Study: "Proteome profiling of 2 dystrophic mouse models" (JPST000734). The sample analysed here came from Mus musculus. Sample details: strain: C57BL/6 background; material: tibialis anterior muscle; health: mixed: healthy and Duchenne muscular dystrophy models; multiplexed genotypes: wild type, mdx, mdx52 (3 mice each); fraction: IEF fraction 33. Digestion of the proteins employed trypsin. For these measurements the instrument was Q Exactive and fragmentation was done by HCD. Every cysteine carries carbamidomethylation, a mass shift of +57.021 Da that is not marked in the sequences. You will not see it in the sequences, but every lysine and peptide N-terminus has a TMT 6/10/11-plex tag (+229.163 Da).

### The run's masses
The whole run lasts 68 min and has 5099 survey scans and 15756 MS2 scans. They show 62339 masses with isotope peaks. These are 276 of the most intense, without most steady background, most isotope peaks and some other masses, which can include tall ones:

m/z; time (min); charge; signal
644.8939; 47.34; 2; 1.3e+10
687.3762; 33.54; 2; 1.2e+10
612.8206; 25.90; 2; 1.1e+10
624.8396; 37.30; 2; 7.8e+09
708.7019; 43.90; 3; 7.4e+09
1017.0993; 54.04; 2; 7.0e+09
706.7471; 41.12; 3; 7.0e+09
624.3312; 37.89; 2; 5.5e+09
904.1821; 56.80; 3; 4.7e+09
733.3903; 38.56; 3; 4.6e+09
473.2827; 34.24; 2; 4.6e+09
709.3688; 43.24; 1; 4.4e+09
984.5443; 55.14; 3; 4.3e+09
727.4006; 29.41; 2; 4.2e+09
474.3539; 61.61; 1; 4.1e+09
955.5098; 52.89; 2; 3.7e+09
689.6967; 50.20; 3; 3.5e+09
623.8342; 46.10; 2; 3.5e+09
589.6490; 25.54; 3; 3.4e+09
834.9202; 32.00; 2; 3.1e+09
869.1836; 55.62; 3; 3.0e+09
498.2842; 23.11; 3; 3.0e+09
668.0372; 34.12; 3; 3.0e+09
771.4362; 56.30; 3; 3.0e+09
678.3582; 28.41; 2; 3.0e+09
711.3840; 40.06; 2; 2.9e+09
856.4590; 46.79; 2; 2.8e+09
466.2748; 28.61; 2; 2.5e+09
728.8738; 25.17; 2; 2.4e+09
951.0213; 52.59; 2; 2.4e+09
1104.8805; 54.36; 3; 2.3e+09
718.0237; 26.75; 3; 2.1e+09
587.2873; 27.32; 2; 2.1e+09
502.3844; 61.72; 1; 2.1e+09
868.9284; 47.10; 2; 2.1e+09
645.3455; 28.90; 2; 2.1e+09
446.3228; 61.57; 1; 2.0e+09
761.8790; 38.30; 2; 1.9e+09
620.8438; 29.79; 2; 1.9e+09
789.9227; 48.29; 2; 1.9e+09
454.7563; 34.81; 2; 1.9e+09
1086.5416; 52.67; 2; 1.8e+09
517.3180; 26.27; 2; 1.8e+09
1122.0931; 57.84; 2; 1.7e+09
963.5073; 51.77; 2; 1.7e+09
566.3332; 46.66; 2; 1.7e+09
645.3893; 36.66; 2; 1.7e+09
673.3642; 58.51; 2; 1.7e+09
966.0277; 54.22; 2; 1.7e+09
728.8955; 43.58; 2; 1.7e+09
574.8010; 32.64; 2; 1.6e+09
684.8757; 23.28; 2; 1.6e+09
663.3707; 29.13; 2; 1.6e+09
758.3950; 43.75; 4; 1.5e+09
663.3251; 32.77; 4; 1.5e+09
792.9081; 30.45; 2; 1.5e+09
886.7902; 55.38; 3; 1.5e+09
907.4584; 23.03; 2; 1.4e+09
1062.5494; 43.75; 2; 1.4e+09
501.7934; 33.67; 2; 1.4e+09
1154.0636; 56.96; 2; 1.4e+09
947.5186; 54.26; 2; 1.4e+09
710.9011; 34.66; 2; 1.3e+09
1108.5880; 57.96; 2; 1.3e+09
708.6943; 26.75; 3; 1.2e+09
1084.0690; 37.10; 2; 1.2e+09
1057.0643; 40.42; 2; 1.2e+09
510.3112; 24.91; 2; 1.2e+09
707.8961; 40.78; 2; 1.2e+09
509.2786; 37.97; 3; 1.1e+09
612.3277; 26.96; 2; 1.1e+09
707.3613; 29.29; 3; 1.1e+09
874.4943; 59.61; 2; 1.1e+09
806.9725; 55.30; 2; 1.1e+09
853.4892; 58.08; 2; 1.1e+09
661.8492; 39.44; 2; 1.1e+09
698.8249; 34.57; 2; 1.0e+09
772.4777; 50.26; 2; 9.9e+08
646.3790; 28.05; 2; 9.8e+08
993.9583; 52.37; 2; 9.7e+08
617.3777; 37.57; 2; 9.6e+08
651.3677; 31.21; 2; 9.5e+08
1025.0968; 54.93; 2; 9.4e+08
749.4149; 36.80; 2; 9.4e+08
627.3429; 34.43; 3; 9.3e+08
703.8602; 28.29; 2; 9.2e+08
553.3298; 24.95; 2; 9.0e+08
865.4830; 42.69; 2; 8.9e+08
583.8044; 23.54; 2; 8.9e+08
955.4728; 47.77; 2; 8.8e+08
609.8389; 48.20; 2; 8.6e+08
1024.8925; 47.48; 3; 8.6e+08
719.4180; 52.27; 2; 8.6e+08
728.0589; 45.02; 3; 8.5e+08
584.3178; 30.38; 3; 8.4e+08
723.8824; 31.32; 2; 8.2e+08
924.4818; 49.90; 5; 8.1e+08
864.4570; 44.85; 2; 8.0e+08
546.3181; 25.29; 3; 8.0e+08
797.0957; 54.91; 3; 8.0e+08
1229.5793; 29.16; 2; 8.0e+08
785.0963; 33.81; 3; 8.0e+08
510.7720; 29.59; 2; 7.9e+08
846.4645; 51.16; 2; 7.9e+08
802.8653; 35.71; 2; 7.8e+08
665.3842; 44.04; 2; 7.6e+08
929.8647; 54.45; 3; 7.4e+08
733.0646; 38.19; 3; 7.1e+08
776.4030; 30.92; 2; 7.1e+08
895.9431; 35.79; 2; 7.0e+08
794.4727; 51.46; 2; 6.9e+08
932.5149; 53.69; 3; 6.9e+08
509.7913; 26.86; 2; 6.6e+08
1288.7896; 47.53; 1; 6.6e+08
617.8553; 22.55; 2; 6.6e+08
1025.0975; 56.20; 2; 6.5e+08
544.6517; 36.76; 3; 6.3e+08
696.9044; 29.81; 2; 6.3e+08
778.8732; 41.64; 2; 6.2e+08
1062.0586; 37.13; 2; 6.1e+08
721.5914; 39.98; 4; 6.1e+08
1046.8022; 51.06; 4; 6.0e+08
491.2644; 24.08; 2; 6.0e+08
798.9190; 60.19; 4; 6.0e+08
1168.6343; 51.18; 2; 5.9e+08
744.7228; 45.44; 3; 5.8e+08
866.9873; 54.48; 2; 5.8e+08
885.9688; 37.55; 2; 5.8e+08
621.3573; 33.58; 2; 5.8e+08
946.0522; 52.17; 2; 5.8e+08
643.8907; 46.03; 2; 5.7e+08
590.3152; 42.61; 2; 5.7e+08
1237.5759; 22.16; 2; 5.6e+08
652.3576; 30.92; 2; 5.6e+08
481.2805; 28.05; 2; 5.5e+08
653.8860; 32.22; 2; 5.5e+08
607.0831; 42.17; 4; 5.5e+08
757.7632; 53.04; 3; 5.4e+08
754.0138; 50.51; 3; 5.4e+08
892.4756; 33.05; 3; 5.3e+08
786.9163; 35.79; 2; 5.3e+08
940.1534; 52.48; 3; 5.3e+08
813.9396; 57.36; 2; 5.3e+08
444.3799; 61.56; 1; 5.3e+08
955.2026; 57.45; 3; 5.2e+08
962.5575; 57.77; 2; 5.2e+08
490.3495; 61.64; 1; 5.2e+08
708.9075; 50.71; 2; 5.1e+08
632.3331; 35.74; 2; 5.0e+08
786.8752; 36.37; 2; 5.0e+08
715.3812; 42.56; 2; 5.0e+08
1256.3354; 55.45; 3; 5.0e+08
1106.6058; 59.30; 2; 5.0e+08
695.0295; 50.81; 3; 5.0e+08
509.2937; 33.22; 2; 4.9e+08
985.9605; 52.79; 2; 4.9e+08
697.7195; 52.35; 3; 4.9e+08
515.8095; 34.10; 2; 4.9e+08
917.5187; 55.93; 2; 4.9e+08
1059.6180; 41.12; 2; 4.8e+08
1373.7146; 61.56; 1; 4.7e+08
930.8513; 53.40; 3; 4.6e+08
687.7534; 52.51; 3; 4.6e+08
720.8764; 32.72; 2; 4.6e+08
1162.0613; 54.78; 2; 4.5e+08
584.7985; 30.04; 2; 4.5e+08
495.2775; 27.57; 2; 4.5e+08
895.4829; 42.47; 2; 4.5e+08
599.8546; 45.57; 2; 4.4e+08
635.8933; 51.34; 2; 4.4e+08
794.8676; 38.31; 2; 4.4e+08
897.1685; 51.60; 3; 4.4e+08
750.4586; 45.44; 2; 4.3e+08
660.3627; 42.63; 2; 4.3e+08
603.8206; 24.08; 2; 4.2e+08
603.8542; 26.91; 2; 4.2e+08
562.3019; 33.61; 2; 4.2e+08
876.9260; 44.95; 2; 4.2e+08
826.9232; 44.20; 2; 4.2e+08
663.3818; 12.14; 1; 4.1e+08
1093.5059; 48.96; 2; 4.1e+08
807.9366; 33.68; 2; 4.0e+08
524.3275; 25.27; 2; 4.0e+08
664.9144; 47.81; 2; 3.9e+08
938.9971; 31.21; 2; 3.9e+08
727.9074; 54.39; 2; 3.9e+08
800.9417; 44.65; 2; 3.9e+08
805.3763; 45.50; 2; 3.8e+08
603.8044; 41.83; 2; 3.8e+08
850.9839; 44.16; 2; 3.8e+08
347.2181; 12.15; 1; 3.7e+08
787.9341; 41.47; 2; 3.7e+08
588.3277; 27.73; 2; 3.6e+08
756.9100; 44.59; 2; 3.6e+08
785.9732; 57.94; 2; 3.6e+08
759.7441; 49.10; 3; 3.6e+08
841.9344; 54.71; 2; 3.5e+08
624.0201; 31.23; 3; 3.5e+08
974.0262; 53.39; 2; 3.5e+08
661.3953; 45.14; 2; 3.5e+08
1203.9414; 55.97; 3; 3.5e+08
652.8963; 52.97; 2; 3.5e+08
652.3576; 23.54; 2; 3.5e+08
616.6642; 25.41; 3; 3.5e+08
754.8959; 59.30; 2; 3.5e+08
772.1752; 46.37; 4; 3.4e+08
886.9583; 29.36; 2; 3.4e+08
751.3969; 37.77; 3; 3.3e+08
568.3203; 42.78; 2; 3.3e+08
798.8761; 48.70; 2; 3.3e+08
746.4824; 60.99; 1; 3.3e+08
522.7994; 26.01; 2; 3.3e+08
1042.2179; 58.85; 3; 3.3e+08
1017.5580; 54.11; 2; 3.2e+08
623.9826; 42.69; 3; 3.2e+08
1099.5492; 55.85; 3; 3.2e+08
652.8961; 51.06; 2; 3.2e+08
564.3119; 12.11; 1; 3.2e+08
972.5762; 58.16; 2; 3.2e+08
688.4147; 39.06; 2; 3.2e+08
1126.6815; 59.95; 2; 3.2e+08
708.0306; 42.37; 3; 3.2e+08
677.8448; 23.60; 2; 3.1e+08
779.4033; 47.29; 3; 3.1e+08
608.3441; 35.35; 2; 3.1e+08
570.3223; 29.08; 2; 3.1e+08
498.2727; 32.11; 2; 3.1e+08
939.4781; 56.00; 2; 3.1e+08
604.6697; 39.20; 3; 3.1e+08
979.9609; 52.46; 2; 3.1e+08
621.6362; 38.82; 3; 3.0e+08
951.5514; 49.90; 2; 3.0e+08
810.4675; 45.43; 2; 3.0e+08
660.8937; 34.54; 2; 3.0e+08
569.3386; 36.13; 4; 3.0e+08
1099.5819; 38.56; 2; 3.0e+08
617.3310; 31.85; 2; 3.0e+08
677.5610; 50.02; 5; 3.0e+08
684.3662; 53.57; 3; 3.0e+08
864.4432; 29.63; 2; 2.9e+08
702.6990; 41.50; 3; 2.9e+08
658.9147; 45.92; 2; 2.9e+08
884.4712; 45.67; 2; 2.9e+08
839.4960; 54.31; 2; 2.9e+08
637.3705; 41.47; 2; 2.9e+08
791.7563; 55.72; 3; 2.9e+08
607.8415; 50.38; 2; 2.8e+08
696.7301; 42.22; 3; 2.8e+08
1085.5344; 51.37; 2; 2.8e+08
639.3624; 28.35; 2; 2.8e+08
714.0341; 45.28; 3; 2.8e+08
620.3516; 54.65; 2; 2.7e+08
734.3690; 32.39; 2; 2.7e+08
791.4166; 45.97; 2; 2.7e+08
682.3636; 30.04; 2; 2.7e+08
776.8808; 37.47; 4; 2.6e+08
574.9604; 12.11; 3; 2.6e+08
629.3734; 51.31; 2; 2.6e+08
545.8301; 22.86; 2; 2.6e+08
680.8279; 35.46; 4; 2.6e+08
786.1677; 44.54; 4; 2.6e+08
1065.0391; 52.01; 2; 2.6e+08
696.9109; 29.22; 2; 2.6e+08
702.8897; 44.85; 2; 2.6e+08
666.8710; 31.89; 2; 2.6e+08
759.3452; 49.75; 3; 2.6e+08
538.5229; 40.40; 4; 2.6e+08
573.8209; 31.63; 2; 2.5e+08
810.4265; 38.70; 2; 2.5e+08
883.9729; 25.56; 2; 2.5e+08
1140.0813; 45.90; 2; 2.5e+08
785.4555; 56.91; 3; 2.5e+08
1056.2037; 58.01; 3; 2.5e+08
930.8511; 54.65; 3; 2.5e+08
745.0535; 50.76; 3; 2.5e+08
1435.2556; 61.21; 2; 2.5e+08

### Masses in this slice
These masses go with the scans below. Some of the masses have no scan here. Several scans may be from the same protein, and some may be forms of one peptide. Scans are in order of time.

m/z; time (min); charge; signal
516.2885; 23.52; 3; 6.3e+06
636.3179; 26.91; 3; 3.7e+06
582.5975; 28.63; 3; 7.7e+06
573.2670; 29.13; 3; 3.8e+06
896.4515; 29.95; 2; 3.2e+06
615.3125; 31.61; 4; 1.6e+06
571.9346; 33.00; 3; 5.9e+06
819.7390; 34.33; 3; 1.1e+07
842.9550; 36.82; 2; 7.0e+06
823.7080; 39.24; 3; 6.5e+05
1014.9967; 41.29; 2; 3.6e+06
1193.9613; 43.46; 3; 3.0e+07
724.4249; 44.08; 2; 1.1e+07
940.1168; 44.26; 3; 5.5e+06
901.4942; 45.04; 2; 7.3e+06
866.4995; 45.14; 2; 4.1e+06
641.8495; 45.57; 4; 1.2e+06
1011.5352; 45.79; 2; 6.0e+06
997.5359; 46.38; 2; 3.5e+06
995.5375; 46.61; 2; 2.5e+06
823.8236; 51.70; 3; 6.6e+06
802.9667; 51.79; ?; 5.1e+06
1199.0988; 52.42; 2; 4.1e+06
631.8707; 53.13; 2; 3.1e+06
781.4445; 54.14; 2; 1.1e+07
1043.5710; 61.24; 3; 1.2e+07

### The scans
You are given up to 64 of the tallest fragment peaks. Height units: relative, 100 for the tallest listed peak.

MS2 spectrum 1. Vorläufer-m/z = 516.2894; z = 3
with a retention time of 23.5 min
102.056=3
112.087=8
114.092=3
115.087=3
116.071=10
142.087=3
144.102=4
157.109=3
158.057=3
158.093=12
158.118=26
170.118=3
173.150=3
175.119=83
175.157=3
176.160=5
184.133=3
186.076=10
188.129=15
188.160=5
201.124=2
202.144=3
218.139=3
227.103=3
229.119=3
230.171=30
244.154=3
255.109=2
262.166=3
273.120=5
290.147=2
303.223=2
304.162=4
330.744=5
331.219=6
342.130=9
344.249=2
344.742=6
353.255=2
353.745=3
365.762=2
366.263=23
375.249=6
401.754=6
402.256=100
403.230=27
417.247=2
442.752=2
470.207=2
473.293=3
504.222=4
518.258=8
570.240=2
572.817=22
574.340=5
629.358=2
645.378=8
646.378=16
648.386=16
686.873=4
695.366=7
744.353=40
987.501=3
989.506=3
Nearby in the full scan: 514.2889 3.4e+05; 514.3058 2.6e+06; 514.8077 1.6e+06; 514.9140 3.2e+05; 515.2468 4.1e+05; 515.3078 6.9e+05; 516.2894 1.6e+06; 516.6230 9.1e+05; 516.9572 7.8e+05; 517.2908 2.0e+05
Candidate: TKDPEDLDR
Confidence: 99%
Not ruled out: none
Marked peaks:
402.256 → b3^2+
175.119 → y1
744.353 → y6
230.171 → tag ion
403.230 → y3
572.817 → b6^2+
158.093 → y1-NH3
342.130 → int DPE
112.087 → R-NH3 immonium
518.258 → y4
331.219 → b1
344.742 → b2^2+
273.120 → y2-NH3
686.873 → b8^2+
102.056 → E immonium
473.293 → int KD
227.103 → int PE
229.119 → int DL
157.109 → y1-H2O
303.223 → a1
570.240 → int PEDLD
290.147 → y2
201.124 → int DL-CO
629.358 → b7^2+

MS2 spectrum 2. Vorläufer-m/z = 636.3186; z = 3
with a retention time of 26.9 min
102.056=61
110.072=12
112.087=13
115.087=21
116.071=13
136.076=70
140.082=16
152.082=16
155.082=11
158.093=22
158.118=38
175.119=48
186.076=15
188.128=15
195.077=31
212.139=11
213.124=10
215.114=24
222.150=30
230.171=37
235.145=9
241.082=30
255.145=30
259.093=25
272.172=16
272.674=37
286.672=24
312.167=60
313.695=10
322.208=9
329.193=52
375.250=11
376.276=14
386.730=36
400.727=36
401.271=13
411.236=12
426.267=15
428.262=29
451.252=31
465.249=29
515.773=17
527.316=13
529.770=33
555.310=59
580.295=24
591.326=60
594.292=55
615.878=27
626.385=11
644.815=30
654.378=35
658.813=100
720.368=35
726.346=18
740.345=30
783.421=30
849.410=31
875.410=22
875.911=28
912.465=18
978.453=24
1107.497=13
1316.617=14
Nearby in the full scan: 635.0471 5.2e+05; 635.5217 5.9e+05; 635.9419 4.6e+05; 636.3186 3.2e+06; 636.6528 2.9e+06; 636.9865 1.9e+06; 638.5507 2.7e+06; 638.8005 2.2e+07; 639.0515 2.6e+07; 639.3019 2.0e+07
Candidate: GREVEEEEEYVGPR
Confidence: 99%
Not ruled out: none
Marked peaks:
658.813 → b9^2+
136.076 → Y immonium
102.056 → E immonium
591.326 → y5
312.167 → y3-NH3
555.310 → b3-NH3
594.292 → b8^2+
329.193 → y3
175.119 → y1
230.171 → tag ion
400.727 → b5^2+
654.378 → b4-NH3
720.368 → y6
529.770 → b7^2+
849.410 → y7
255.145 → y2-NH3
222.150 → b2^2+
241.082 → int EE-H2O
783.421 → b5-NH3
740.345 → b10^2+
428.262 → y4
465.249 → b6^2+
259.093 → int EE
286.672 → b3^2+
978.453 → y8
158.093 → y1-NH3
912.465 → b6-NH3
272.172 → y2
426.267 → b2-NH3
1316.617 → b9
1107.497 → y9
112.087 → R-NH3 immonium
411.236 → y4-NH3
155.082 → int GP

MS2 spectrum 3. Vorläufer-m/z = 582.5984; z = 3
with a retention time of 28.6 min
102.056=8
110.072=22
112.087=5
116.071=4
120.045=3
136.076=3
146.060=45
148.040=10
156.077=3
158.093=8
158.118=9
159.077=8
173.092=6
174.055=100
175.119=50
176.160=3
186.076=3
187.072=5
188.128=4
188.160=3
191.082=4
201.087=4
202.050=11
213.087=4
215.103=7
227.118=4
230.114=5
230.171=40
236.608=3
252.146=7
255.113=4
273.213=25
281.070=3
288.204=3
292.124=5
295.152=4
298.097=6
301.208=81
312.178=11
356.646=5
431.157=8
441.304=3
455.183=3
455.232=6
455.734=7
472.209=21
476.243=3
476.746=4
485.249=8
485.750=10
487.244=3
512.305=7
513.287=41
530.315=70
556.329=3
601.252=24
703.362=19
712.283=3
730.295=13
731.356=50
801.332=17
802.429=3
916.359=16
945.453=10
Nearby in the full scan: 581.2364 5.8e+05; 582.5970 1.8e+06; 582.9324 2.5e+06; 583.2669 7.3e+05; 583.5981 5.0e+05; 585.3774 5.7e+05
Candidate: APDW[Dioxidation]VDAEECHR
Confidence: 90%
Not ruled out: none
Marked peaks:
301.208 → b1
175.119 → y1
731.356 → b4
513.287 → b3
230.171 → tag ion
273.213 → a1
601.252 → y4
110.072 → H immonium
472.209 → y3
703.362 → a4
801.332 → y6
916.359 → y7
730.295 → y5
312.178 → y2
945.453 → b6
158.093 → y1-NH3
102.056 → E immonium
159.077 → int DA-CO
431.157 → int PDW[Dioxidation]
215.103 → int VD
298.097 → int CH
173.092 → int AE-CO
292.124 → y4-H2O^2+
356.646 → y5-H2O^2+
112.087 → R-NH3 immonium
187.072 → int DA
201.087 → int AE
295.152 → y2-NH3
213.087 → int PD
712.283 → y5-H2O
236.608 → y3^2+
455.183 → y3-NH3

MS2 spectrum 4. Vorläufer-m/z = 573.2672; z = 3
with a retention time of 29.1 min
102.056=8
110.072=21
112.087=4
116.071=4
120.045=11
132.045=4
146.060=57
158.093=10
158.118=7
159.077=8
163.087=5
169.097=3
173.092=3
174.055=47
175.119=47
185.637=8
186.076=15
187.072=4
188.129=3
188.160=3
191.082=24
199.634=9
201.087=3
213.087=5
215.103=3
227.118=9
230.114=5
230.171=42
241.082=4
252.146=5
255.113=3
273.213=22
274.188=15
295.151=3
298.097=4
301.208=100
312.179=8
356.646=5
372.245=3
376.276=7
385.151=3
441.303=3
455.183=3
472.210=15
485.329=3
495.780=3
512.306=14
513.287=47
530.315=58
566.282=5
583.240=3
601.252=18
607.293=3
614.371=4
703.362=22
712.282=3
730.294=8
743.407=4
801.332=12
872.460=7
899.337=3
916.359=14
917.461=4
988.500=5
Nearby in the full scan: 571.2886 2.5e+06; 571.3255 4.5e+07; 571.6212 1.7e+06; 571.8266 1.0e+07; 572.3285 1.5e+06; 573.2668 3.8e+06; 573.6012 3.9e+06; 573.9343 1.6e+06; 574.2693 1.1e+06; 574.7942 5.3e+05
Compared with scan 3, the neutral mass is about 27.99 Da lighter. The peaks in common include that scan's b3, y1, y2, y3, y4, y5, y6 and y7. Shifted by that mass: that scan's b4 to 703.362, b6 to 917.461.
Candidate: APDW[Trp->Kynurenin]VDAEECHR
Confidence: 90%
Not ruled out: none
Marked peaks:
301.208 → b1
513.287 → b3
175.119 → y1
230.171 → tag ion
273.213 → a1
703.362 → b4
110.072 → H immonium
601.252 → y4
472.210 → y3
916.359 → y7
801.332 → y6
158.093 → y1-NH3
730.294 → y5
159.077 → int DA-CO
312.179 → y2
102.056 → E immonium
988.500 → b7
213.087 → int PD
356.646 → y5-H2O^2+
112.087 → R-NH3 immonium
187.072 → int DA
917.461 → b6
298.097 → int CH
583.240 → y4-H2O
173.092 → int AE-CO
712.282 → y5-H2O
201.087 → int AE
455.183 → y3-NH3
899.337 → y7-NH3
295.151 → y2-NH3
215.103 → int VD

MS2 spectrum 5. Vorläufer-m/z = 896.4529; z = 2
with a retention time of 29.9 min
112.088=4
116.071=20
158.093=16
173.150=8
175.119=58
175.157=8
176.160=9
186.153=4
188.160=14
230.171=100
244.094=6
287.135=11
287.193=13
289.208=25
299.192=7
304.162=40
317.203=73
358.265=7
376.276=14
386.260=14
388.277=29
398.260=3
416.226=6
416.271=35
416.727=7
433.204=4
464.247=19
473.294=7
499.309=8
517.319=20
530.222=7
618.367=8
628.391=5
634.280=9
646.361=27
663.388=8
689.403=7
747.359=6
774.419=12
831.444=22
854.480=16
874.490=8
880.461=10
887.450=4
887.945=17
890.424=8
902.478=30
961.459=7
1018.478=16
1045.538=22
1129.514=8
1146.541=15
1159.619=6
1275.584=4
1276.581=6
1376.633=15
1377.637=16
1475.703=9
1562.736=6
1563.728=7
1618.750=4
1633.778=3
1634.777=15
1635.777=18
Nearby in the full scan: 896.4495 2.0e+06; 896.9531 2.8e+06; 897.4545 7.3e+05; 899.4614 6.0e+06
Candidate: SVTEQGAE[Methyl]LSNEER
Confidence: 90%
Not ruled out: none
Marked peaks:
230.171 → tag ion
317.203 → b1
175.119 → y1
304.162 → y2
416.271 → b2
902.478 → b7
388.277 → a2
646.361 → b4
289.208 → a1
831.444 → b6
1045.538 → b8
517.319 → b3
887.945 → precursor-NH3^2+
1377.637 → y12 isotope
1018.478 → y9
158.093 → y1-NH3
1146.541 → y10
1376.633 → y12
774.419 → b5
287.135 → y2-NH3
634.280 → y5
1475.703 → y13
890.424 → y7
874.490 → a7
1129.514 → y10-NH3
499.309 → b3-H2O
618.367 → a4
530.222 → y4-NH3
961.459 → y8
747.359 → y6
244.094 → int NE
112.088 → R-NH3 immonium
433.204 → y3
887.450 → precursor-H2O^2+
1275.584 → y11
398.260 → b2-H2O

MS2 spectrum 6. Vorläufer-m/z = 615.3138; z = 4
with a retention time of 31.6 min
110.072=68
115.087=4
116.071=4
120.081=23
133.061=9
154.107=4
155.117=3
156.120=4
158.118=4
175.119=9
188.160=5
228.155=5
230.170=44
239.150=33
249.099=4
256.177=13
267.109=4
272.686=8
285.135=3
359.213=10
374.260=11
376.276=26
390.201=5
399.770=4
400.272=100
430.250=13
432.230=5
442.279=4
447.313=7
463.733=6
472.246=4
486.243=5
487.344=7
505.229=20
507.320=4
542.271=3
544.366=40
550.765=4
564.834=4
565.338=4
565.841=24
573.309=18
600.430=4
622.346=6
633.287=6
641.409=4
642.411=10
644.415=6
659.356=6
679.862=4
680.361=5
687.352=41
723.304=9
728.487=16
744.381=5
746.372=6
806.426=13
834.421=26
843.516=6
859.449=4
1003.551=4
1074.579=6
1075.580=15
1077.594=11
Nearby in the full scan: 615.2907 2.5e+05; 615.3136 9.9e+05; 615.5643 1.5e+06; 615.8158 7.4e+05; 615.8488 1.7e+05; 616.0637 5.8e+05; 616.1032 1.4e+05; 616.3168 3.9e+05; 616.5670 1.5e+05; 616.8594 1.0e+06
Candidate: EAE[Methyl]NFHEDDDVDVRPAK
Confidence: 90%
Not ruled out: none
Marked peaks:
400.272 → y5^2+
110.072 → H immonium
230.170 → tag ion
687.352 → b4
544.366 → y3
834.421 → b5
376.276 → y1
120.081 → F immonium
573.309 → b3
806.426 → a5
256.177 → int VR
430.250 → b2
359.213 → b1
723.304 → b10^2+
272.686 → y3^2+
447.313 → y2
659.356 → a4
622.346 → y9^2+
744.381 → y11^2+
486.243 → b6^2+
680.361 → y10^2+ isotope
507.320 → y7^2+
565.338 → y8^2+ isotope
550.765 → b7^2+
679.862 → y10^2+
267.109 → int HE
564.834 → y8^2+
249.099 → int HE-H2O
285.135 → int FH
542.271 → y12^3+

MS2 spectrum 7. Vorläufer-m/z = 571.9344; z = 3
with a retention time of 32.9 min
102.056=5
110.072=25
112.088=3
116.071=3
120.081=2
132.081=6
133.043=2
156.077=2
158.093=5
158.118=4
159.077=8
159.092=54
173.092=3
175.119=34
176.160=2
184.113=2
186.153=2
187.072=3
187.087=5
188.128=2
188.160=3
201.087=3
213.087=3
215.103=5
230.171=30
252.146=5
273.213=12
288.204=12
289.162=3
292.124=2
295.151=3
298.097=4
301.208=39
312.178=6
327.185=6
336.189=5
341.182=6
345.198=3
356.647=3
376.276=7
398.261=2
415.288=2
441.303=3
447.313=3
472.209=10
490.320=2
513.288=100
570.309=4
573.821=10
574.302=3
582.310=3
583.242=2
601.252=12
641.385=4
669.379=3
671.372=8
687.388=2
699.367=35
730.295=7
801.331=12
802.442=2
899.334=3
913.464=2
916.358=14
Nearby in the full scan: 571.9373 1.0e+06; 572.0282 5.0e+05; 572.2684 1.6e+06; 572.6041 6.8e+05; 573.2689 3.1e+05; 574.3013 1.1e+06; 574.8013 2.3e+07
Compared with scan 4, this peptide measures about 4.00 Da lighter. Shared peaks include scan 4's b3, y1, y2, y3, y4, y5, y6 and y7. Shifted by that mass: that scan's b4 to 699.367, b6 to 913.464.
Candidate: APDWVDAEECHR
Confidence: 99%
Not ruled out: none
Marked peaks:
513.288 → b3
159.092 → W immonium
301.208 → b1
699.367 → b4
175.119 → y1
230.171 → tag ion
110.072 → H immonium
916.358 → y7
801.331 → y6
273.213 → a1
601.252 → y4
472.209 → y3
671.372 → a4
159.077 → int DA-CO
730.295 → y5
312.178 → y2
102.056 → E immonium
215.103 → int VD
158.093 → y1-NH3
298.097 → int CH
187.072 → int DA
356.647 → y5-H2O^2+
213.087 → int PD
173.092 → int AE-CO
899.334 → y7-NH3
112.088 → R-NH3 immonium
201.087 → int AE
295.151 → y2-NH3
398.261 → b2
913.464 → b6
583.242 → y4-H2O
133.043 → C(cam) immonium
292.124 → y4-H2O^2+

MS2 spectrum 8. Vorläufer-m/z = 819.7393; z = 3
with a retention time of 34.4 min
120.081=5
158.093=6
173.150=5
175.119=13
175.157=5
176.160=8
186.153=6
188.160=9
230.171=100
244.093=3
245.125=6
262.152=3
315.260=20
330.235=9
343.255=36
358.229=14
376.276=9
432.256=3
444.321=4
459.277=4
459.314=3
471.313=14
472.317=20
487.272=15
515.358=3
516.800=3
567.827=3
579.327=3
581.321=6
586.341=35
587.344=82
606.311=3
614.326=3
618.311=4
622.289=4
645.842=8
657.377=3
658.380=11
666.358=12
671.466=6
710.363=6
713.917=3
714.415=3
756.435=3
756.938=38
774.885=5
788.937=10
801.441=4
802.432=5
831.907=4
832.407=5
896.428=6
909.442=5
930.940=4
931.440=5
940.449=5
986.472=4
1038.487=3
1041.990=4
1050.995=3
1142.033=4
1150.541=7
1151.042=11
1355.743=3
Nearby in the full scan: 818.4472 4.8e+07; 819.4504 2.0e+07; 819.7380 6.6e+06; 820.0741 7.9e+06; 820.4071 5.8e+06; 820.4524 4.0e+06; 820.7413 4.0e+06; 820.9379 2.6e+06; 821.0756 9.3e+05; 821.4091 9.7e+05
Candidate: QEMGKEEEENESFGLSR
Confidence: 99%
Not ruled out: none
Marked peaks:
230.171 → tag ion
487.272 → b2
358.229 → b1
175.119 → y1
666.358 → y6
330.235 → a1
645.842 → b7^2+
158.093 → y1-NH3
710.363 → b8^2+
581.321 → b6^2+
896.428 → b11^2+
245.125 → y2-NH3
909.442 → y8
931.440 → b12-H2O^2+ isotope
774.885 → b9^2+
120.081 → F immonium
832.407 → b10^2+ isotope
1041.990 → b14^2+
618.311 → b3
459.277 → a2
831.907 → b10^2+
930.940 → b12-H2O^2+
262.152 → y2
1038.487 → y9
516.800 → b5^2+
432.256 → y4
579.327 → y5

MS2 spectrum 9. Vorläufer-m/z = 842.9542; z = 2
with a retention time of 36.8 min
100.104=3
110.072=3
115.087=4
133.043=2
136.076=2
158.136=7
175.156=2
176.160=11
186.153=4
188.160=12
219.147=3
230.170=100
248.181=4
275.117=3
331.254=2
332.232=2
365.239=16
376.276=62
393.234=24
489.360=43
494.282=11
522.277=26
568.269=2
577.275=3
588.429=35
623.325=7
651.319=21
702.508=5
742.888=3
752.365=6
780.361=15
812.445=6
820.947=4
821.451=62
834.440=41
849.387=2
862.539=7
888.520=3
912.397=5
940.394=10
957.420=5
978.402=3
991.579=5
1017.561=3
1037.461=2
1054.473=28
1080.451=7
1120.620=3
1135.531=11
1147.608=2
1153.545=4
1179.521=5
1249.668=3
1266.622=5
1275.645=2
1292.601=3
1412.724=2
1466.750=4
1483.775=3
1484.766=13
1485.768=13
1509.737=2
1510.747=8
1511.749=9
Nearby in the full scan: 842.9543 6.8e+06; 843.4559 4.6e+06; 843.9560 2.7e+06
Candidate: YEEECRVLK via the M+1 peak
Confidence: 90%
Not ruled out: none
Marked peaks:
230.170 → tag ion
376.276 → y1
489.360 → y2
588.429 → y3
522.277 → b2
393.234 → b1
651.319 → b3
365.239 → a1
780.361 → b4
494.282 → a2
940.394 → b5
623.325 → a3
752.365 → a4
912.397 → a5
133.043 → C(cam) immonium
136.076 → Y immonium

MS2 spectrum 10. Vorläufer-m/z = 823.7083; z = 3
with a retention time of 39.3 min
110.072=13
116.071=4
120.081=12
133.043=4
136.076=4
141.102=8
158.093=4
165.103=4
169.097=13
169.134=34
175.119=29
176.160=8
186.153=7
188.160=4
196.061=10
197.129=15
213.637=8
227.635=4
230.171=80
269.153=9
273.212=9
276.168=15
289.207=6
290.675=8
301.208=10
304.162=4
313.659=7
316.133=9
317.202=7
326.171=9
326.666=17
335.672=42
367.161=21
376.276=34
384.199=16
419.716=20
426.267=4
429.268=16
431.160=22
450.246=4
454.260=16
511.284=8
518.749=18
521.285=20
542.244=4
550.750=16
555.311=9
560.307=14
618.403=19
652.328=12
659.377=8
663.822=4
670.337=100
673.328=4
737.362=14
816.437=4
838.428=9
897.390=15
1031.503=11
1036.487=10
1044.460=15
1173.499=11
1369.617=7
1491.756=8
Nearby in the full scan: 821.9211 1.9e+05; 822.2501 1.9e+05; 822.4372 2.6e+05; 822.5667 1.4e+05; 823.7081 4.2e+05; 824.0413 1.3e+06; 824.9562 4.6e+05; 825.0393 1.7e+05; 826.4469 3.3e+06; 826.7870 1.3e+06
Candidate: SHTDPAM[Oxidation]DPVEFCSEAFQR
Confidence: 99%
Not ruled out: none
Marked peaks:
670.337 → b4
230.171 → tag ion
335.672 → b4^2+
169.134 → int PV-CO
175.119 → y1
431.160 → int DPAM[Oxidation]
419.716 → b6^2+
521.285 → y4
326.666 → b4-H2O^2+
550.750 → b8^2+
384.199 → b5^2+
454.260 → b2
197.129 → int PV
1044.460 → y8
897.390 → y7
737.362 → y6
110.072 → H immonium
169.097 → int PA
652.328 → b4-H2O
120.081 → F immonium
1173.499 → y9
1036.487 → b8-CH4SO
316.133 → int PAM[Oxidation]
326.171 → int PVE
555.311 → b3
269.153 → b3-H2O^2+
838.428 → b6
141.102 → int PA-CO
317.202 → b1
1369.617 → y11
289.207 → a1
450.246 → y3
133.043 → C(cam) immonium
426.267 → a2
227.635 → b2^2+
158.093 → y1-NH3

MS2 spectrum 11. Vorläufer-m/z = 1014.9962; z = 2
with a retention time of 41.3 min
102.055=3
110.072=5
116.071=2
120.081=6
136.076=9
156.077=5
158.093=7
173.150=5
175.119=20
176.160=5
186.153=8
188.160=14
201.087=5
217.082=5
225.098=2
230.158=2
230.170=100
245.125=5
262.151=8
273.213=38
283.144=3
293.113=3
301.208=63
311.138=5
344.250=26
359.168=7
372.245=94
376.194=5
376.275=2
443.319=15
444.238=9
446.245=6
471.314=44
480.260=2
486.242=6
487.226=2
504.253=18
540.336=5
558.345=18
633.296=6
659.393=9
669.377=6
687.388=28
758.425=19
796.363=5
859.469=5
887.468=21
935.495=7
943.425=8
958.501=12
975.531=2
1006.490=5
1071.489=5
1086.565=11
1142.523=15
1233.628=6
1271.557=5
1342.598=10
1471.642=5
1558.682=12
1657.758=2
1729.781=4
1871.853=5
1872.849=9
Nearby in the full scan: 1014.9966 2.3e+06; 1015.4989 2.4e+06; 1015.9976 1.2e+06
Candidate: AAVSEAEAQFYEQNSR
Confidence: 99%
Not ruled out: none
Marked peaks:
230.170 → tag ion
372.245 → b2
301.208 → b1
471.314 → b3
273.213 → a1
687.388 → b5
344.250 → a2
887.468 → b7
175.119 → y1
758.425 → b6
504.253 → y4
558.345 → b4
443.319 → a3
1142.523 → y9
1558.682 → y13
958.501 → b8
1086.565 → b9
1342.598 → y11
659.393 → a5
136.076 → Y immonium
943.425 → y7
262.151 → y2
359.168 → y3-NH3
158.093 → y1-NH3
669.377 → b5-H2O
120.081 → F immonium
633.296 → y5
486.242 → y4-H2O
1233.628 → b10
1271.557 → y10
1071.489 → y8
1006.490 → precursor-NH3^2+
859.469 → a7
540.336 → b4-H2O
376.194 → y3
311.138 → int FY
1471.642 → y12
245.125 → y2-NH3
201.087 → int EA
796.363 → y6
217.082 → int SE
283.144 → int FY-CO
293.113 → int YE
102.055 → E immonium
1657.758 → y14
487.226 → y4-NH3

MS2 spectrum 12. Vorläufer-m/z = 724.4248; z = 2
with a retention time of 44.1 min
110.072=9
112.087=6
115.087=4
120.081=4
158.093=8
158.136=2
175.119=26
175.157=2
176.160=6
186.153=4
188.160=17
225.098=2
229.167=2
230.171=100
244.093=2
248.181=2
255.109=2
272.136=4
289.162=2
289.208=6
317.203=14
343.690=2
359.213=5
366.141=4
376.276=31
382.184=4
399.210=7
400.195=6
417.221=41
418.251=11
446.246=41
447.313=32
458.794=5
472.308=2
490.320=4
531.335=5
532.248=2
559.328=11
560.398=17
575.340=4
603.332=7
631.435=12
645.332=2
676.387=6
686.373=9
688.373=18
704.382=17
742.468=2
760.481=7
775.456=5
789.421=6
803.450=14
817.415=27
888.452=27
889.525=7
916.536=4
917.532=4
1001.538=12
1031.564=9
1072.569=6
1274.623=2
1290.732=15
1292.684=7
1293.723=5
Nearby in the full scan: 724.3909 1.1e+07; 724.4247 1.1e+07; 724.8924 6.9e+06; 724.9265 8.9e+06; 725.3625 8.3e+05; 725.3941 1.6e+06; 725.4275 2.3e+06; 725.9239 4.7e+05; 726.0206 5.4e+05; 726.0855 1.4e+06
Candidate: SEIEEALAK
Confidence: 99%
Not ruled out: none
Marked peaks:
230.171 → tag ion
446.246 → b2
447.313 → y2
376.276 → y1
888.452 → b6
817.415 → b5
688.373 → b4
560.398 → y3
317.203 → b1
631.435 → y4
1001.538 → b7
418.251 → a2
559.328 → b3
760.481 → y5
889.525 → y6
1072.569 → b8
789.421 → a5
289.208 → a1
531.335 → a3
742.468 → y5-H2O

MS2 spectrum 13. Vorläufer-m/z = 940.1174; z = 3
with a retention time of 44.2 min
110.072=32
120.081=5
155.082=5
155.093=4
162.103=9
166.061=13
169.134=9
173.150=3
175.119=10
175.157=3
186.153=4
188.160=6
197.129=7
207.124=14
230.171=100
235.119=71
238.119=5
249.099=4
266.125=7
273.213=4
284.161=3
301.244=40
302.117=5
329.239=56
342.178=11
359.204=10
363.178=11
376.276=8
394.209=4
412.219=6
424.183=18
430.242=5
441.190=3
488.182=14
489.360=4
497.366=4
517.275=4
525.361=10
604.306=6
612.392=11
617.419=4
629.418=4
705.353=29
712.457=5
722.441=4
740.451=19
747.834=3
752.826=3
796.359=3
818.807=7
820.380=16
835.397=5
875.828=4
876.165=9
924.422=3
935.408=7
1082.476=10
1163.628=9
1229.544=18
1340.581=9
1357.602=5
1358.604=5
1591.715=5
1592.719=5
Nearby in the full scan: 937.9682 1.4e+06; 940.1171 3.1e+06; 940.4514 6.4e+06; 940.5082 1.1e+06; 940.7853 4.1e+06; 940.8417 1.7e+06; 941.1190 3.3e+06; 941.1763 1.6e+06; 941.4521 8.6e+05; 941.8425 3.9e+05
Candidate: VPVSQPGM[Oxidation]ADPHQFFDDTSSAPSR
Confidence: 99%
Not ruled out: none
Marked peaks:
230.171 → tag ion
235.119 → int PH
329.239 → b1
301.244 → a1
110.072 → H immonium
705.353 → y7
740.451 → b5
1229.544 → y11
820.380 → y8
488.182 → int PGM[Oxidation]AD
207.124 → int PH-CO
342.178 → y3-NH3
363.178 → int PHQ
612.392 → b4
175.119 → y1
1082.476 → y10
359.204 → y3
525.361 → b3
1163.628 → b10-CH4SO
1340.581 → y12-NH3
169.134 → int PV-CO
266.125 → int HQ
935.408 → y9
197.129 → int PV
412.219 → int PVSQ
604.306 → y6
1592.719 → y14 isotope
430.242 → y4
1358.604 → y12 isotope
155.082 → int PG
1357.602 → y12
302.117 → int PGM[Oxidation]
120.081 → F immonium
1591.715 → y14
712.457 → a5
722.441 → b5-H2O
517.275 → y5
497.366 → a3
284.161 → int PVS
796.359 → y14^2+
747.834 → y13^2+

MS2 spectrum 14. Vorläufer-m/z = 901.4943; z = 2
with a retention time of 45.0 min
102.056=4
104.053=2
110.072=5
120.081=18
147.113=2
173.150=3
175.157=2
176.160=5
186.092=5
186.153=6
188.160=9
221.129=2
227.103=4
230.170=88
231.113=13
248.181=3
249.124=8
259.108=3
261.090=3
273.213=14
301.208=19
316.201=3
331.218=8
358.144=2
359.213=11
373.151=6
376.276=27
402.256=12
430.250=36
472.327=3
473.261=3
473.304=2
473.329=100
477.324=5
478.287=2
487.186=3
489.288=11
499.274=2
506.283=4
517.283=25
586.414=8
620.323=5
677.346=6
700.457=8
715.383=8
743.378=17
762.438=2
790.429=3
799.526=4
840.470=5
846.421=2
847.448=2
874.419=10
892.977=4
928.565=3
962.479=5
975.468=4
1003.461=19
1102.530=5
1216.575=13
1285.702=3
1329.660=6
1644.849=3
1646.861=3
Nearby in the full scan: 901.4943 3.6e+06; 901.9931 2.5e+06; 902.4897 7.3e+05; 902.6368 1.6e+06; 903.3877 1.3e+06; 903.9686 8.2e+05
Candidate: AESPEMEVNLPK
Confidence: 99%
Not ruled out: none
Marked peaks:
473.329 → y2
230.170 → tag ion
430.250 → b2
376.276 → y1
517.283 → b3
301.208 → b1
1003.461 → b7
743.378 → b5
273.213 → a1
1216.575 → b9
402.256 → a2
489.288 → a3
874.419 → b6
700.457 → y4
715.383 → a5
586.414 → y3
1329.660 → b10
1102.530 → b8
227.103 → int PE
799.526 → y5
892.977 → precursor-NH3^2+
102.056 → E immonium
975.468 → a7
1285.702 → y9
261.090 → int EM
487.186 → int PEME
928.565 → y6
499.274 → b3-H2O
846.421 → a6
358.144 → int PEM
104.053 → M immonium

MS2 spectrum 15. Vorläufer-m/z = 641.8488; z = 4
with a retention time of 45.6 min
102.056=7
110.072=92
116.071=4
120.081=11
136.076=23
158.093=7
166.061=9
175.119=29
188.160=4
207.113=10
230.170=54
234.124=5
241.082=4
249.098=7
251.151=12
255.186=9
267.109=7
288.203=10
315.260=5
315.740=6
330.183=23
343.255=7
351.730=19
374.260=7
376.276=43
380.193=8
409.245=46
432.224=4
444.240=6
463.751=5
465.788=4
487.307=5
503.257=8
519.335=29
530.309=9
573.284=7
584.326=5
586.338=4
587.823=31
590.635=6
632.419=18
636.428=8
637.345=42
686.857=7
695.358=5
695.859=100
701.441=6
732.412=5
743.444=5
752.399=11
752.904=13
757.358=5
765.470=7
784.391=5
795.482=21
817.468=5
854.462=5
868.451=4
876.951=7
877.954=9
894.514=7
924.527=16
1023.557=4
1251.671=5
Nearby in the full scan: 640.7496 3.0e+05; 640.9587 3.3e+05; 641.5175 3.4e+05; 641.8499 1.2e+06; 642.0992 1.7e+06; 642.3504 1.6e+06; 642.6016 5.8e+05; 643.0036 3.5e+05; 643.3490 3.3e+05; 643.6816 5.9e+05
Candidate: KDDLEDTDIHEYLE[Methyl]K
Confidence: 90%
Not ruled out: none
Marked peaks:
695.859 → b8^2+
110.072 → H immonium
230.170 → tag ion
409.245 → b3^2+
376.276 → y1
637.345 → precursor-H2O^4+
587.823 → b6^2+
519.335 → y2
136.076 → Y immonium
795.482 → y4
351.730 → b2^2+
632.419 → y3
924.527 → y5
752.904 → b9^2+ isotope
251.151 → int IH
752.399 → b9^2+
530.309 → b5^2+
380.193 → int IHE
686.857 → b8-H2O^2+
102.056 → E immonium
267.109 → int HE
249.098 → int HE-H2O
590.635 → b11^3+
465.788 → b4^2+

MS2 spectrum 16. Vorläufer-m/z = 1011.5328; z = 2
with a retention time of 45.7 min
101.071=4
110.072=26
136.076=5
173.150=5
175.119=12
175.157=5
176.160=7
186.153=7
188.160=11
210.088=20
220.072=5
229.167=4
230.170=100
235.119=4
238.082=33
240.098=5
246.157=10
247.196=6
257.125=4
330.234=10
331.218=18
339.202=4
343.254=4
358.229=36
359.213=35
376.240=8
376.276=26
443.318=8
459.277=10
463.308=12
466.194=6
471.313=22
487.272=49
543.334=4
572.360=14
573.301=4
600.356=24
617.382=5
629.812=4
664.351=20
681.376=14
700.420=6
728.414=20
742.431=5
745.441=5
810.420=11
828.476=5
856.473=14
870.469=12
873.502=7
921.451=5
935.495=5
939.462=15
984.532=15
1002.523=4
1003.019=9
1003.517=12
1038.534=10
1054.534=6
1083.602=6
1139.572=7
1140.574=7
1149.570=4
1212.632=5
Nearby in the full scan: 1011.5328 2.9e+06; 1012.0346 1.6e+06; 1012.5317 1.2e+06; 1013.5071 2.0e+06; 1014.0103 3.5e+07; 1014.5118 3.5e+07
Candidate: EQLQQQVEEW[Dioxidation]SK
Confidence: 90%
Not ruled out: none
Marked peaks:
230.170 → tag ion
487.272 → b2
359.213 → b1
376.276 → y1
600.356 → b3
728.414 → b4
664.351 → y3-NH3
331.218 → a1
939.462 → y5
984.532 → b6
681.376 → y3
856.473 → b5
572.360 → a3
1003.517 → precursor-NH3^2+ isotope
463.308 → y2
810.420 → y4
459.277 → a2
1038.534 → y6
1003.019 → precursor-NH3^2+
700.420 → a4
1083.602 → b7
921.451 → y5-H2O
828.476 → a5
1212.632 → b8
1149.570 → y7-NH3
257.125 → int QQ
1002.523 → precursor-H2O^2+
101.071 → Q immonium

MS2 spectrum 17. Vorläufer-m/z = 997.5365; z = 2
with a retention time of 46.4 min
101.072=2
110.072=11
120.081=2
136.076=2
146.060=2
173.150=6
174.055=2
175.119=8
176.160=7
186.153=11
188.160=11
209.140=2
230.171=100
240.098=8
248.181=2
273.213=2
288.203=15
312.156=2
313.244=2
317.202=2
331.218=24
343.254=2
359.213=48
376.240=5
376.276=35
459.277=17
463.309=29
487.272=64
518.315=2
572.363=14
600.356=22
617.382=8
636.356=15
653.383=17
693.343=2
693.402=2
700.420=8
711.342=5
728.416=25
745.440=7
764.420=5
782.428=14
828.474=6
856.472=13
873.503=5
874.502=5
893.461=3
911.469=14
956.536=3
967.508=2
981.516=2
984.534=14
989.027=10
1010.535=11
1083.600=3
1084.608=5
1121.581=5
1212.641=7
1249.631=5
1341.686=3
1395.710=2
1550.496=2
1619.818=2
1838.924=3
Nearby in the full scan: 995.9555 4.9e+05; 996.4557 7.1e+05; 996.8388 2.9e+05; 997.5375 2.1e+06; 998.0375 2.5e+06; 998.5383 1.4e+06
Against scan 16, the neutral mass is about 27.99 Da lighter. The peaks in common include that scan's b3, b4, b5, b6, b7, b8, y1 and y2. Shifted by that mass: that scan's y3 to 653.383, y4 to 782.428, y5 to 911.469, y6 to 1010.535.
Candidate: EQLQQQVEEW[Trp->Kynurenin]SK
Confidence: 90%
Not ruled out: none
Marked peaks:
230.171 → tag ion
487.272 → b2
359.213 → b1
376.276 → y1
463.309 → y2
728.416 → b4
331.218 → a1
600.356 → b3
653.383 → y3
459.277 → a2
636.356 → y3-NH3
911.469 → y5
572.363 → a3
984.534 → b6
782.428 → y4
856.472 → b5
1010.535 → y6
989.027 → precursor-NH3^2+
700.420 → a4
1212.641 → b8
828.474 → a5
764.420 → y4-H2O
1249.631 → y8-NH3
1083.600 → b7
1341.686 → b9
956.536 → a6
893.461 → y5-H2O
967.508 → b6-NH3
101.072 → Q immonium

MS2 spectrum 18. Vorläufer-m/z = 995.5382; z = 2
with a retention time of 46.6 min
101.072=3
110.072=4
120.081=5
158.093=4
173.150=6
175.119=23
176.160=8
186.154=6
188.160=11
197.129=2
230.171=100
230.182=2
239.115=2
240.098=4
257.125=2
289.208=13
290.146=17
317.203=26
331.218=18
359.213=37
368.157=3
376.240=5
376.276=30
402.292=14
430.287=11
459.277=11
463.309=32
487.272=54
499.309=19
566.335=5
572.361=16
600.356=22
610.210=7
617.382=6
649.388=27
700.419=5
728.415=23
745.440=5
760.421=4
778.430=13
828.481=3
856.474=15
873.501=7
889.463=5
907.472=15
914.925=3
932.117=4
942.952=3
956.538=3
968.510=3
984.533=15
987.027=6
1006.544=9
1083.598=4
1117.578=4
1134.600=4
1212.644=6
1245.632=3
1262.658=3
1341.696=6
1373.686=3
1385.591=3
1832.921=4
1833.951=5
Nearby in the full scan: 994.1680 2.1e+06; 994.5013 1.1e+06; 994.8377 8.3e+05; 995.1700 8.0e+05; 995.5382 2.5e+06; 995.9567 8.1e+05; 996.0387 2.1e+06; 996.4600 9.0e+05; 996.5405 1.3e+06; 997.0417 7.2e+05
Against scan 17, the neutral mass is about 4.00 Da lighter. The peaks in common include scan 17's b4, b5, b6, b7, b8, b9, y1 and y2. Moved by the same mass: scan 17's y3 to 649.388, y4 to 778.430, y5 to 907.472, y6 to 1006.544.
Candidate: EQLQQQVEEWSK
Confidence: 99%
Not ruled out: none
Marked peaks:
230.171 → tag ion
487.272 → b2
359.213 → b1
463.309 → y2
376.276 → y1
649.388 → y3
728.415 → b4
600.356 → b3
331.218 → a1
572.361 → a3
907.472 → y5
856.474 → b5
984.533 → b6
778.430 → y4
459.277 → a2
1006.544 → y6
987.027 → precursor-NH3^2+
1341.696 → b9
1212.644 → b8
700.419 → a4
889.463 → y5-H2O
1083.598 → b7
1134.600 → y7
1117.578 → y7-NH3
760.421 → y4-H2O
101.072 → Q immonium
1262.658 → y8
956.538 → a6
1373.686 → y9-NH3
1245.632 → y8-NH3
828.481 → a5
257.125 → int QQ

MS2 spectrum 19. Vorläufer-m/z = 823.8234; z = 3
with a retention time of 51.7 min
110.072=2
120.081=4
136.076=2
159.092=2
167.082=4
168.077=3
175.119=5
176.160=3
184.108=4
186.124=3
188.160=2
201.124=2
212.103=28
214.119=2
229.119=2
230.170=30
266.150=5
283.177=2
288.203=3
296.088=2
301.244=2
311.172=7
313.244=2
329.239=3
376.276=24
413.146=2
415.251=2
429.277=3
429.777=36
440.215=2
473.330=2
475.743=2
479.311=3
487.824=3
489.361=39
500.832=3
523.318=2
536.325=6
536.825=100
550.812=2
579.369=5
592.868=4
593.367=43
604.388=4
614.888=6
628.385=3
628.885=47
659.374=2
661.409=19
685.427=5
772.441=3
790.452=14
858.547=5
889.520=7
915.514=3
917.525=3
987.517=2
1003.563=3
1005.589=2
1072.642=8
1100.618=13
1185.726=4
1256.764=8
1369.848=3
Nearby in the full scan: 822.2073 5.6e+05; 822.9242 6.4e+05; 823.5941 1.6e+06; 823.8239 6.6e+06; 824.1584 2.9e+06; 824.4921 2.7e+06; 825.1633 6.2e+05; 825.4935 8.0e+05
Candidate: VKGDVDLALPNVEGDLK
Confidence: 99%
Not ruled out: none
Marked peaks:
536.825 → b6^2+
628.885 → b8^2+
593.367 → b7^2+
489.361 → y2
429.777 → b4^2+
230.170 → tag ion
212.103 → int PN
376.276 → y1
661.409 → y4
790.452 → y5
1100.618 → y8
1256.764 → b8
1072.642 → b6
311.172 → int PNV
889.520 → y6
685.427 → b9^2+
858.547 → b4
604.388 → y3
1185.726 → b7
184.108 → int PN-CO
772.441 → y5-H2O
479.311 → b5^2+
329.239 → b1
1369.848 → b9
1003.563 → y7
186.124 → int NV-CO
550.812 → y8^2+
440.215 → int PNVE
301.244 → a1
229.119 → int DL
214.119 → int NV
201.124 → int DL-CO

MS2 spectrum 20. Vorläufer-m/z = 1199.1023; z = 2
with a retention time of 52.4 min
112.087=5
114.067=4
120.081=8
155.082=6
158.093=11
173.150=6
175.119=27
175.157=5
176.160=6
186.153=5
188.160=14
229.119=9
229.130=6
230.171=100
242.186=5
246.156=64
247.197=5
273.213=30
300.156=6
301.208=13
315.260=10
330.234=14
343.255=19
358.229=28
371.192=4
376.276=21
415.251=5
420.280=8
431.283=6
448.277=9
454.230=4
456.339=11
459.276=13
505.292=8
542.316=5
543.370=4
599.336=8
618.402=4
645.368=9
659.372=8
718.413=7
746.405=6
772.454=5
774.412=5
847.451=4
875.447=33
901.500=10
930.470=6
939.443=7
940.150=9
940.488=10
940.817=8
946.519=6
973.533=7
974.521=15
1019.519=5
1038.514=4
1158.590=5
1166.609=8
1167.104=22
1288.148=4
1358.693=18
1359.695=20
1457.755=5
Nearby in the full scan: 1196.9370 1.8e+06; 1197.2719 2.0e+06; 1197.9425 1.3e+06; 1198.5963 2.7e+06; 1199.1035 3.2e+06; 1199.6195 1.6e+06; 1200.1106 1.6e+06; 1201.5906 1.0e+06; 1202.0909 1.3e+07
Candidate: QTM[Oxidation]GFEVPGLTSEENGLSVR via the M+1 peak
Confidence: 85%
Not ruled out: none
Marked peaks:
230.171 → tag ion
875.447 → b6-CH4SO
358.229 → b1
175.119 → y1
1167.104 → precursor-CH4SO^2+ isotope
1359.695 → y13 isotope
1358.693 → y13
974.521 → b7-CH4SO
330.234 → a1
459.276 → b2
158.093 → y1-NH3
645.368 → y6
599.336 → b4-CH4SO
120.081 → F immonium
1166.609 → precursor-CH4SO^2+
939.443 → b6
746.405 → b5-CH4SO
431.283 → a2
112.087 → R-NH3 immonium
774.412 → y7
1457.755 → y14
542.316 → b3-CH4SO
1038.514 → b7

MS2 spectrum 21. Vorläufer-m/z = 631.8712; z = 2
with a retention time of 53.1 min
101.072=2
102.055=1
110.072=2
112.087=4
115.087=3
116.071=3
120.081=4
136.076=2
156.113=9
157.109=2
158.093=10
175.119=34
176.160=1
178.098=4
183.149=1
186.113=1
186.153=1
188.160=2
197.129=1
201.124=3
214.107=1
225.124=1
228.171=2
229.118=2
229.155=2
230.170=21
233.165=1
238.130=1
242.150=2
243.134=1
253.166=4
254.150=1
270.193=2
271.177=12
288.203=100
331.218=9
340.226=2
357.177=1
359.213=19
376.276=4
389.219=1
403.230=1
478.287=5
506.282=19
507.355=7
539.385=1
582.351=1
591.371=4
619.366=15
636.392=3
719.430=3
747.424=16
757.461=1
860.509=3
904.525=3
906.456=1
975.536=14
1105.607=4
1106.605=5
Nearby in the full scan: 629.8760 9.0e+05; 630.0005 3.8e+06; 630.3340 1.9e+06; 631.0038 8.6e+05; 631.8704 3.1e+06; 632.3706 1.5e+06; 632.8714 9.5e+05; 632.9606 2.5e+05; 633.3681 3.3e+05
Candidate: EFLQIDLR
Confidence: 99%
Not ruled out: none
Marked peaks:
288.203 → y2
175.119 → y1
230.170 → tag ion
506.282 → b2
359.213 → b1
747.424 → b4
619.366 → b3
975.536 → b6
271.177 → y2-NH3
158.093 → y1-NH3
331.218 → a1
478.287 → a2
120.081 → F immonium
112.087 → R-NH3 immonium
591.371 → a3
201.124 → int ID-CO
904.525 → y7
719.430 → a4
860.509 → b5
157.109 → y1-H2O
101.072 → Q immonium
229.118 → int ID
242.150 → int LQ
270.193 → y2-H2O
102.055 → E immonium
403.230 → y3
389.219 → int FLQ
757.461 → y6
357.177 → int QID

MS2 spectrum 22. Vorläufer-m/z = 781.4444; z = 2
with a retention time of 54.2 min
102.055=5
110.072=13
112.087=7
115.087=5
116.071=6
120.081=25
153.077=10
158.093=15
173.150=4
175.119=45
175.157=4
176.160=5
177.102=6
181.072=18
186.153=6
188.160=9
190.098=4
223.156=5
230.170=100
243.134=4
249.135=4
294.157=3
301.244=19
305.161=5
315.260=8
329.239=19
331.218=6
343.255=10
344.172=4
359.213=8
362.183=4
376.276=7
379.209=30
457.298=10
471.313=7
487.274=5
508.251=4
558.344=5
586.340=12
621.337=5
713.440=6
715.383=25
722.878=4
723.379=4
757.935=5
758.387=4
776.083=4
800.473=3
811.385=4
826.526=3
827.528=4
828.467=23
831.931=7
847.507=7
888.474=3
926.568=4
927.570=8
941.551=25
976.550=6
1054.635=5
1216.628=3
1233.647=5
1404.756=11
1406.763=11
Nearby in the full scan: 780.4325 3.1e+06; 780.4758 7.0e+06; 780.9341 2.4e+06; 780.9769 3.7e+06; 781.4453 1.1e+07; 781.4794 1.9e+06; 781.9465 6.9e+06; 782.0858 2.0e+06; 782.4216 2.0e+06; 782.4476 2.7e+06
Candidate: VQEELLIEGFR
Confidence: 99%
Not ruled out: none
Marked peaks:
230.170 → tag ion
175.119 → y1
379.209 → y3
715.383 → b4
120.081 → F immonium
941.551 → b6
828.467 → b5
329.239 → b1
301.244 → a1
158.093 → y1-NH3
586.340 → b3
457.298 → b2
847.507 → y7
112.087 → R-NH3 immonium
976.550 → y8
558.344 → a3
1054.635 → b7
102.055 → E immonium
305.161 → y2-NH3
1233.647 → y10
621.337 → y5
362.183 → y3-NH3
243.134 → int EL
508.251 → y4
1216.628 → y10-NH3
800.473 → a5

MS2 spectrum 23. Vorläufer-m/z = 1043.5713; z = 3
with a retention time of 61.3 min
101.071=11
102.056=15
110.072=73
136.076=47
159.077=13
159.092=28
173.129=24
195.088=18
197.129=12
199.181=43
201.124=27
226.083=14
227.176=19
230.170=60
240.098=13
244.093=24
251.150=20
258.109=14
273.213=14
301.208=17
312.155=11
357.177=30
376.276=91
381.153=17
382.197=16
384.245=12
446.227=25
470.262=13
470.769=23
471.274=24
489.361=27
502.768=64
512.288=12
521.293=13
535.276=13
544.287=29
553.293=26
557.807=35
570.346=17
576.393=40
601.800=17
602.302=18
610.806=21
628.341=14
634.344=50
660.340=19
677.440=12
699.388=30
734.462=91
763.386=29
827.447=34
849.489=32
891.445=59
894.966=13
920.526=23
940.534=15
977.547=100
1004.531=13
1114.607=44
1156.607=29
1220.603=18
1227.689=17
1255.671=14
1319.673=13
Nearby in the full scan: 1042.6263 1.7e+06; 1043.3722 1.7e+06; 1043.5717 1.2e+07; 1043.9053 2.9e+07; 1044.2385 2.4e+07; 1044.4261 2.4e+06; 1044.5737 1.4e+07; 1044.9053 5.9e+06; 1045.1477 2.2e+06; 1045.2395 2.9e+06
Candidate: AM[Oxidation]SVEQLTDVLINEILHGADGTSIK
Confidence: 99%
Not ruled out: none
Marked peaks:
977.547 → y8
734.462 → y5
376.276 → y1
110.072 → H immonium
230.170 → tag ion
891.445 → b6
634.344 → b4
1114.607 → y9
199.181 → int LI-CO
576.393 → y3
557.807 → y9^2+
827.447 → b6-CH4SO
849.489 → y6
699.388 → b5-CH4SO
357.177 → int VEQ
763.386 → b5
1156.607 → b9-CH4SO
489.361 → y2
201.124 → int SI
173.129 → int SI-CO
471.274 → b3-CH4SO
244.093 → int NE
920.526 → y7
251.150 → int LH
227.176 → int LI
1220.603 → b9
195.088 → int HG
570.346 → b4-CH4SO
301.208 → b1
1227.689 → y10
381.153 → int HGAD
940.534 → b7-CH4SO
102.056 → E immonium
226.083 → int NE-H2O
1255.671 → b10-CH4SO
273.213 → a1
258.109 → int EQ
1004.531 → b7
535.276 → b3
159.077 → int GT
240.098 → int EQ-H2O
470.262 → int VEQL
1319.673 → b10
677.440 → y4
384.245 → b2-CH4SO
101.071 → Q immonium

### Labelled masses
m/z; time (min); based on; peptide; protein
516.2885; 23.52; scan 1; TKDPEDLDR; Nexn
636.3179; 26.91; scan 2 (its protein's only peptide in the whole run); GREVEEEEEYVGPR; Bysl (rests on one peptide)
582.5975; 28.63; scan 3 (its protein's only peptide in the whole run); APDW[Dioxidation]VDAEECHR; Hgs (rests on one peptide)
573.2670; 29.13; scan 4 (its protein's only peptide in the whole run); APDW[Trp->Kynurenin]VDAEECHR; Hgs (rests on one peptide)
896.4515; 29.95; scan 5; SVTEQGAE[Methyl]LSNEER; Ywhaz
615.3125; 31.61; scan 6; EAE[Methyl]NFHEDDDVDVRPAK; Nexn
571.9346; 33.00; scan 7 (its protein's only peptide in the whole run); APDWVDAEECHR; Hgs (rests on one peptide)
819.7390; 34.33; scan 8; QEMGKEEEENESFGLSR; Nexn
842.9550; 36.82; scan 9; YEEECRVLK via the M+1 peak; Nexn
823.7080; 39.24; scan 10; SHTDPAM[Oxidation]DPVEFCSEAFQR; Rnf213
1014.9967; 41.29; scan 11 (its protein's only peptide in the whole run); AAVSEAEAQFYEQNSR; Naglu (rests on one peptide)
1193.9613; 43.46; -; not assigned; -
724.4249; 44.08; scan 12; SEIEEALAK; Map4
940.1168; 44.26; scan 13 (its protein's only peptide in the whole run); VPVSQPGM[Oxidation]ADPHQFFDDTSSAPSR; Yif1b (rests on one peptide)
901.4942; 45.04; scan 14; AESPEMEVNLPK; Ahnak
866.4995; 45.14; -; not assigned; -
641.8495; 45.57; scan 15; KDDLEDTDIHEYLE[Methyl]K; Gimap4
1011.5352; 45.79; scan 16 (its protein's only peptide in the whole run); EQLQQQVEEW[Dioxidation]SK; Mia3 (rests on one peptide)
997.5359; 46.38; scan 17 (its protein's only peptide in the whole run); EQLQQQVEEW[Trp->Kynurenin]SK; Mia3 (rests on one peptide)
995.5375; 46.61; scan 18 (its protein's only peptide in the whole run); EQLQQQVEEWSK; Mia3 (rests on one peptide)
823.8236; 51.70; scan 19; VKGDVDLALPNVEGDLK; Ahnak
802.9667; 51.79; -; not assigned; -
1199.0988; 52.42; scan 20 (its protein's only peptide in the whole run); QTM[Oxidation]GFEVPGLTSEENGLSVR via the M+1 peak; Hbs1l (rests on one peptide)
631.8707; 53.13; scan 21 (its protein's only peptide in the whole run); EFLQIDLR; Ddr2 (rests on one peptide)
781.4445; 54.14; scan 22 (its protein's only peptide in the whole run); VQEELLIEGFR; Gbp3 (rests on one peptide)
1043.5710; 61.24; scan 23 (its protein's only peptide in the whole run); AM[Oxidation]SVEQLTDVLINEILHGADGTSIK; Pter (rests on one peptide)

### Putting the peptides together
- Scans 1, 6, 8 and 9: 4 peptides of Nexilin (Nexn, Q7TPW1). These scans cover residues 121-129, 145-153, 344-360 and 416-432 of its 607 residues.
- Scans 14 and 19: 2 peptides of AHNAK nucleoprotein (Ahnak, E9Q616). These scans cover residues 891-902 and 4251-4267 of its 5656 residues.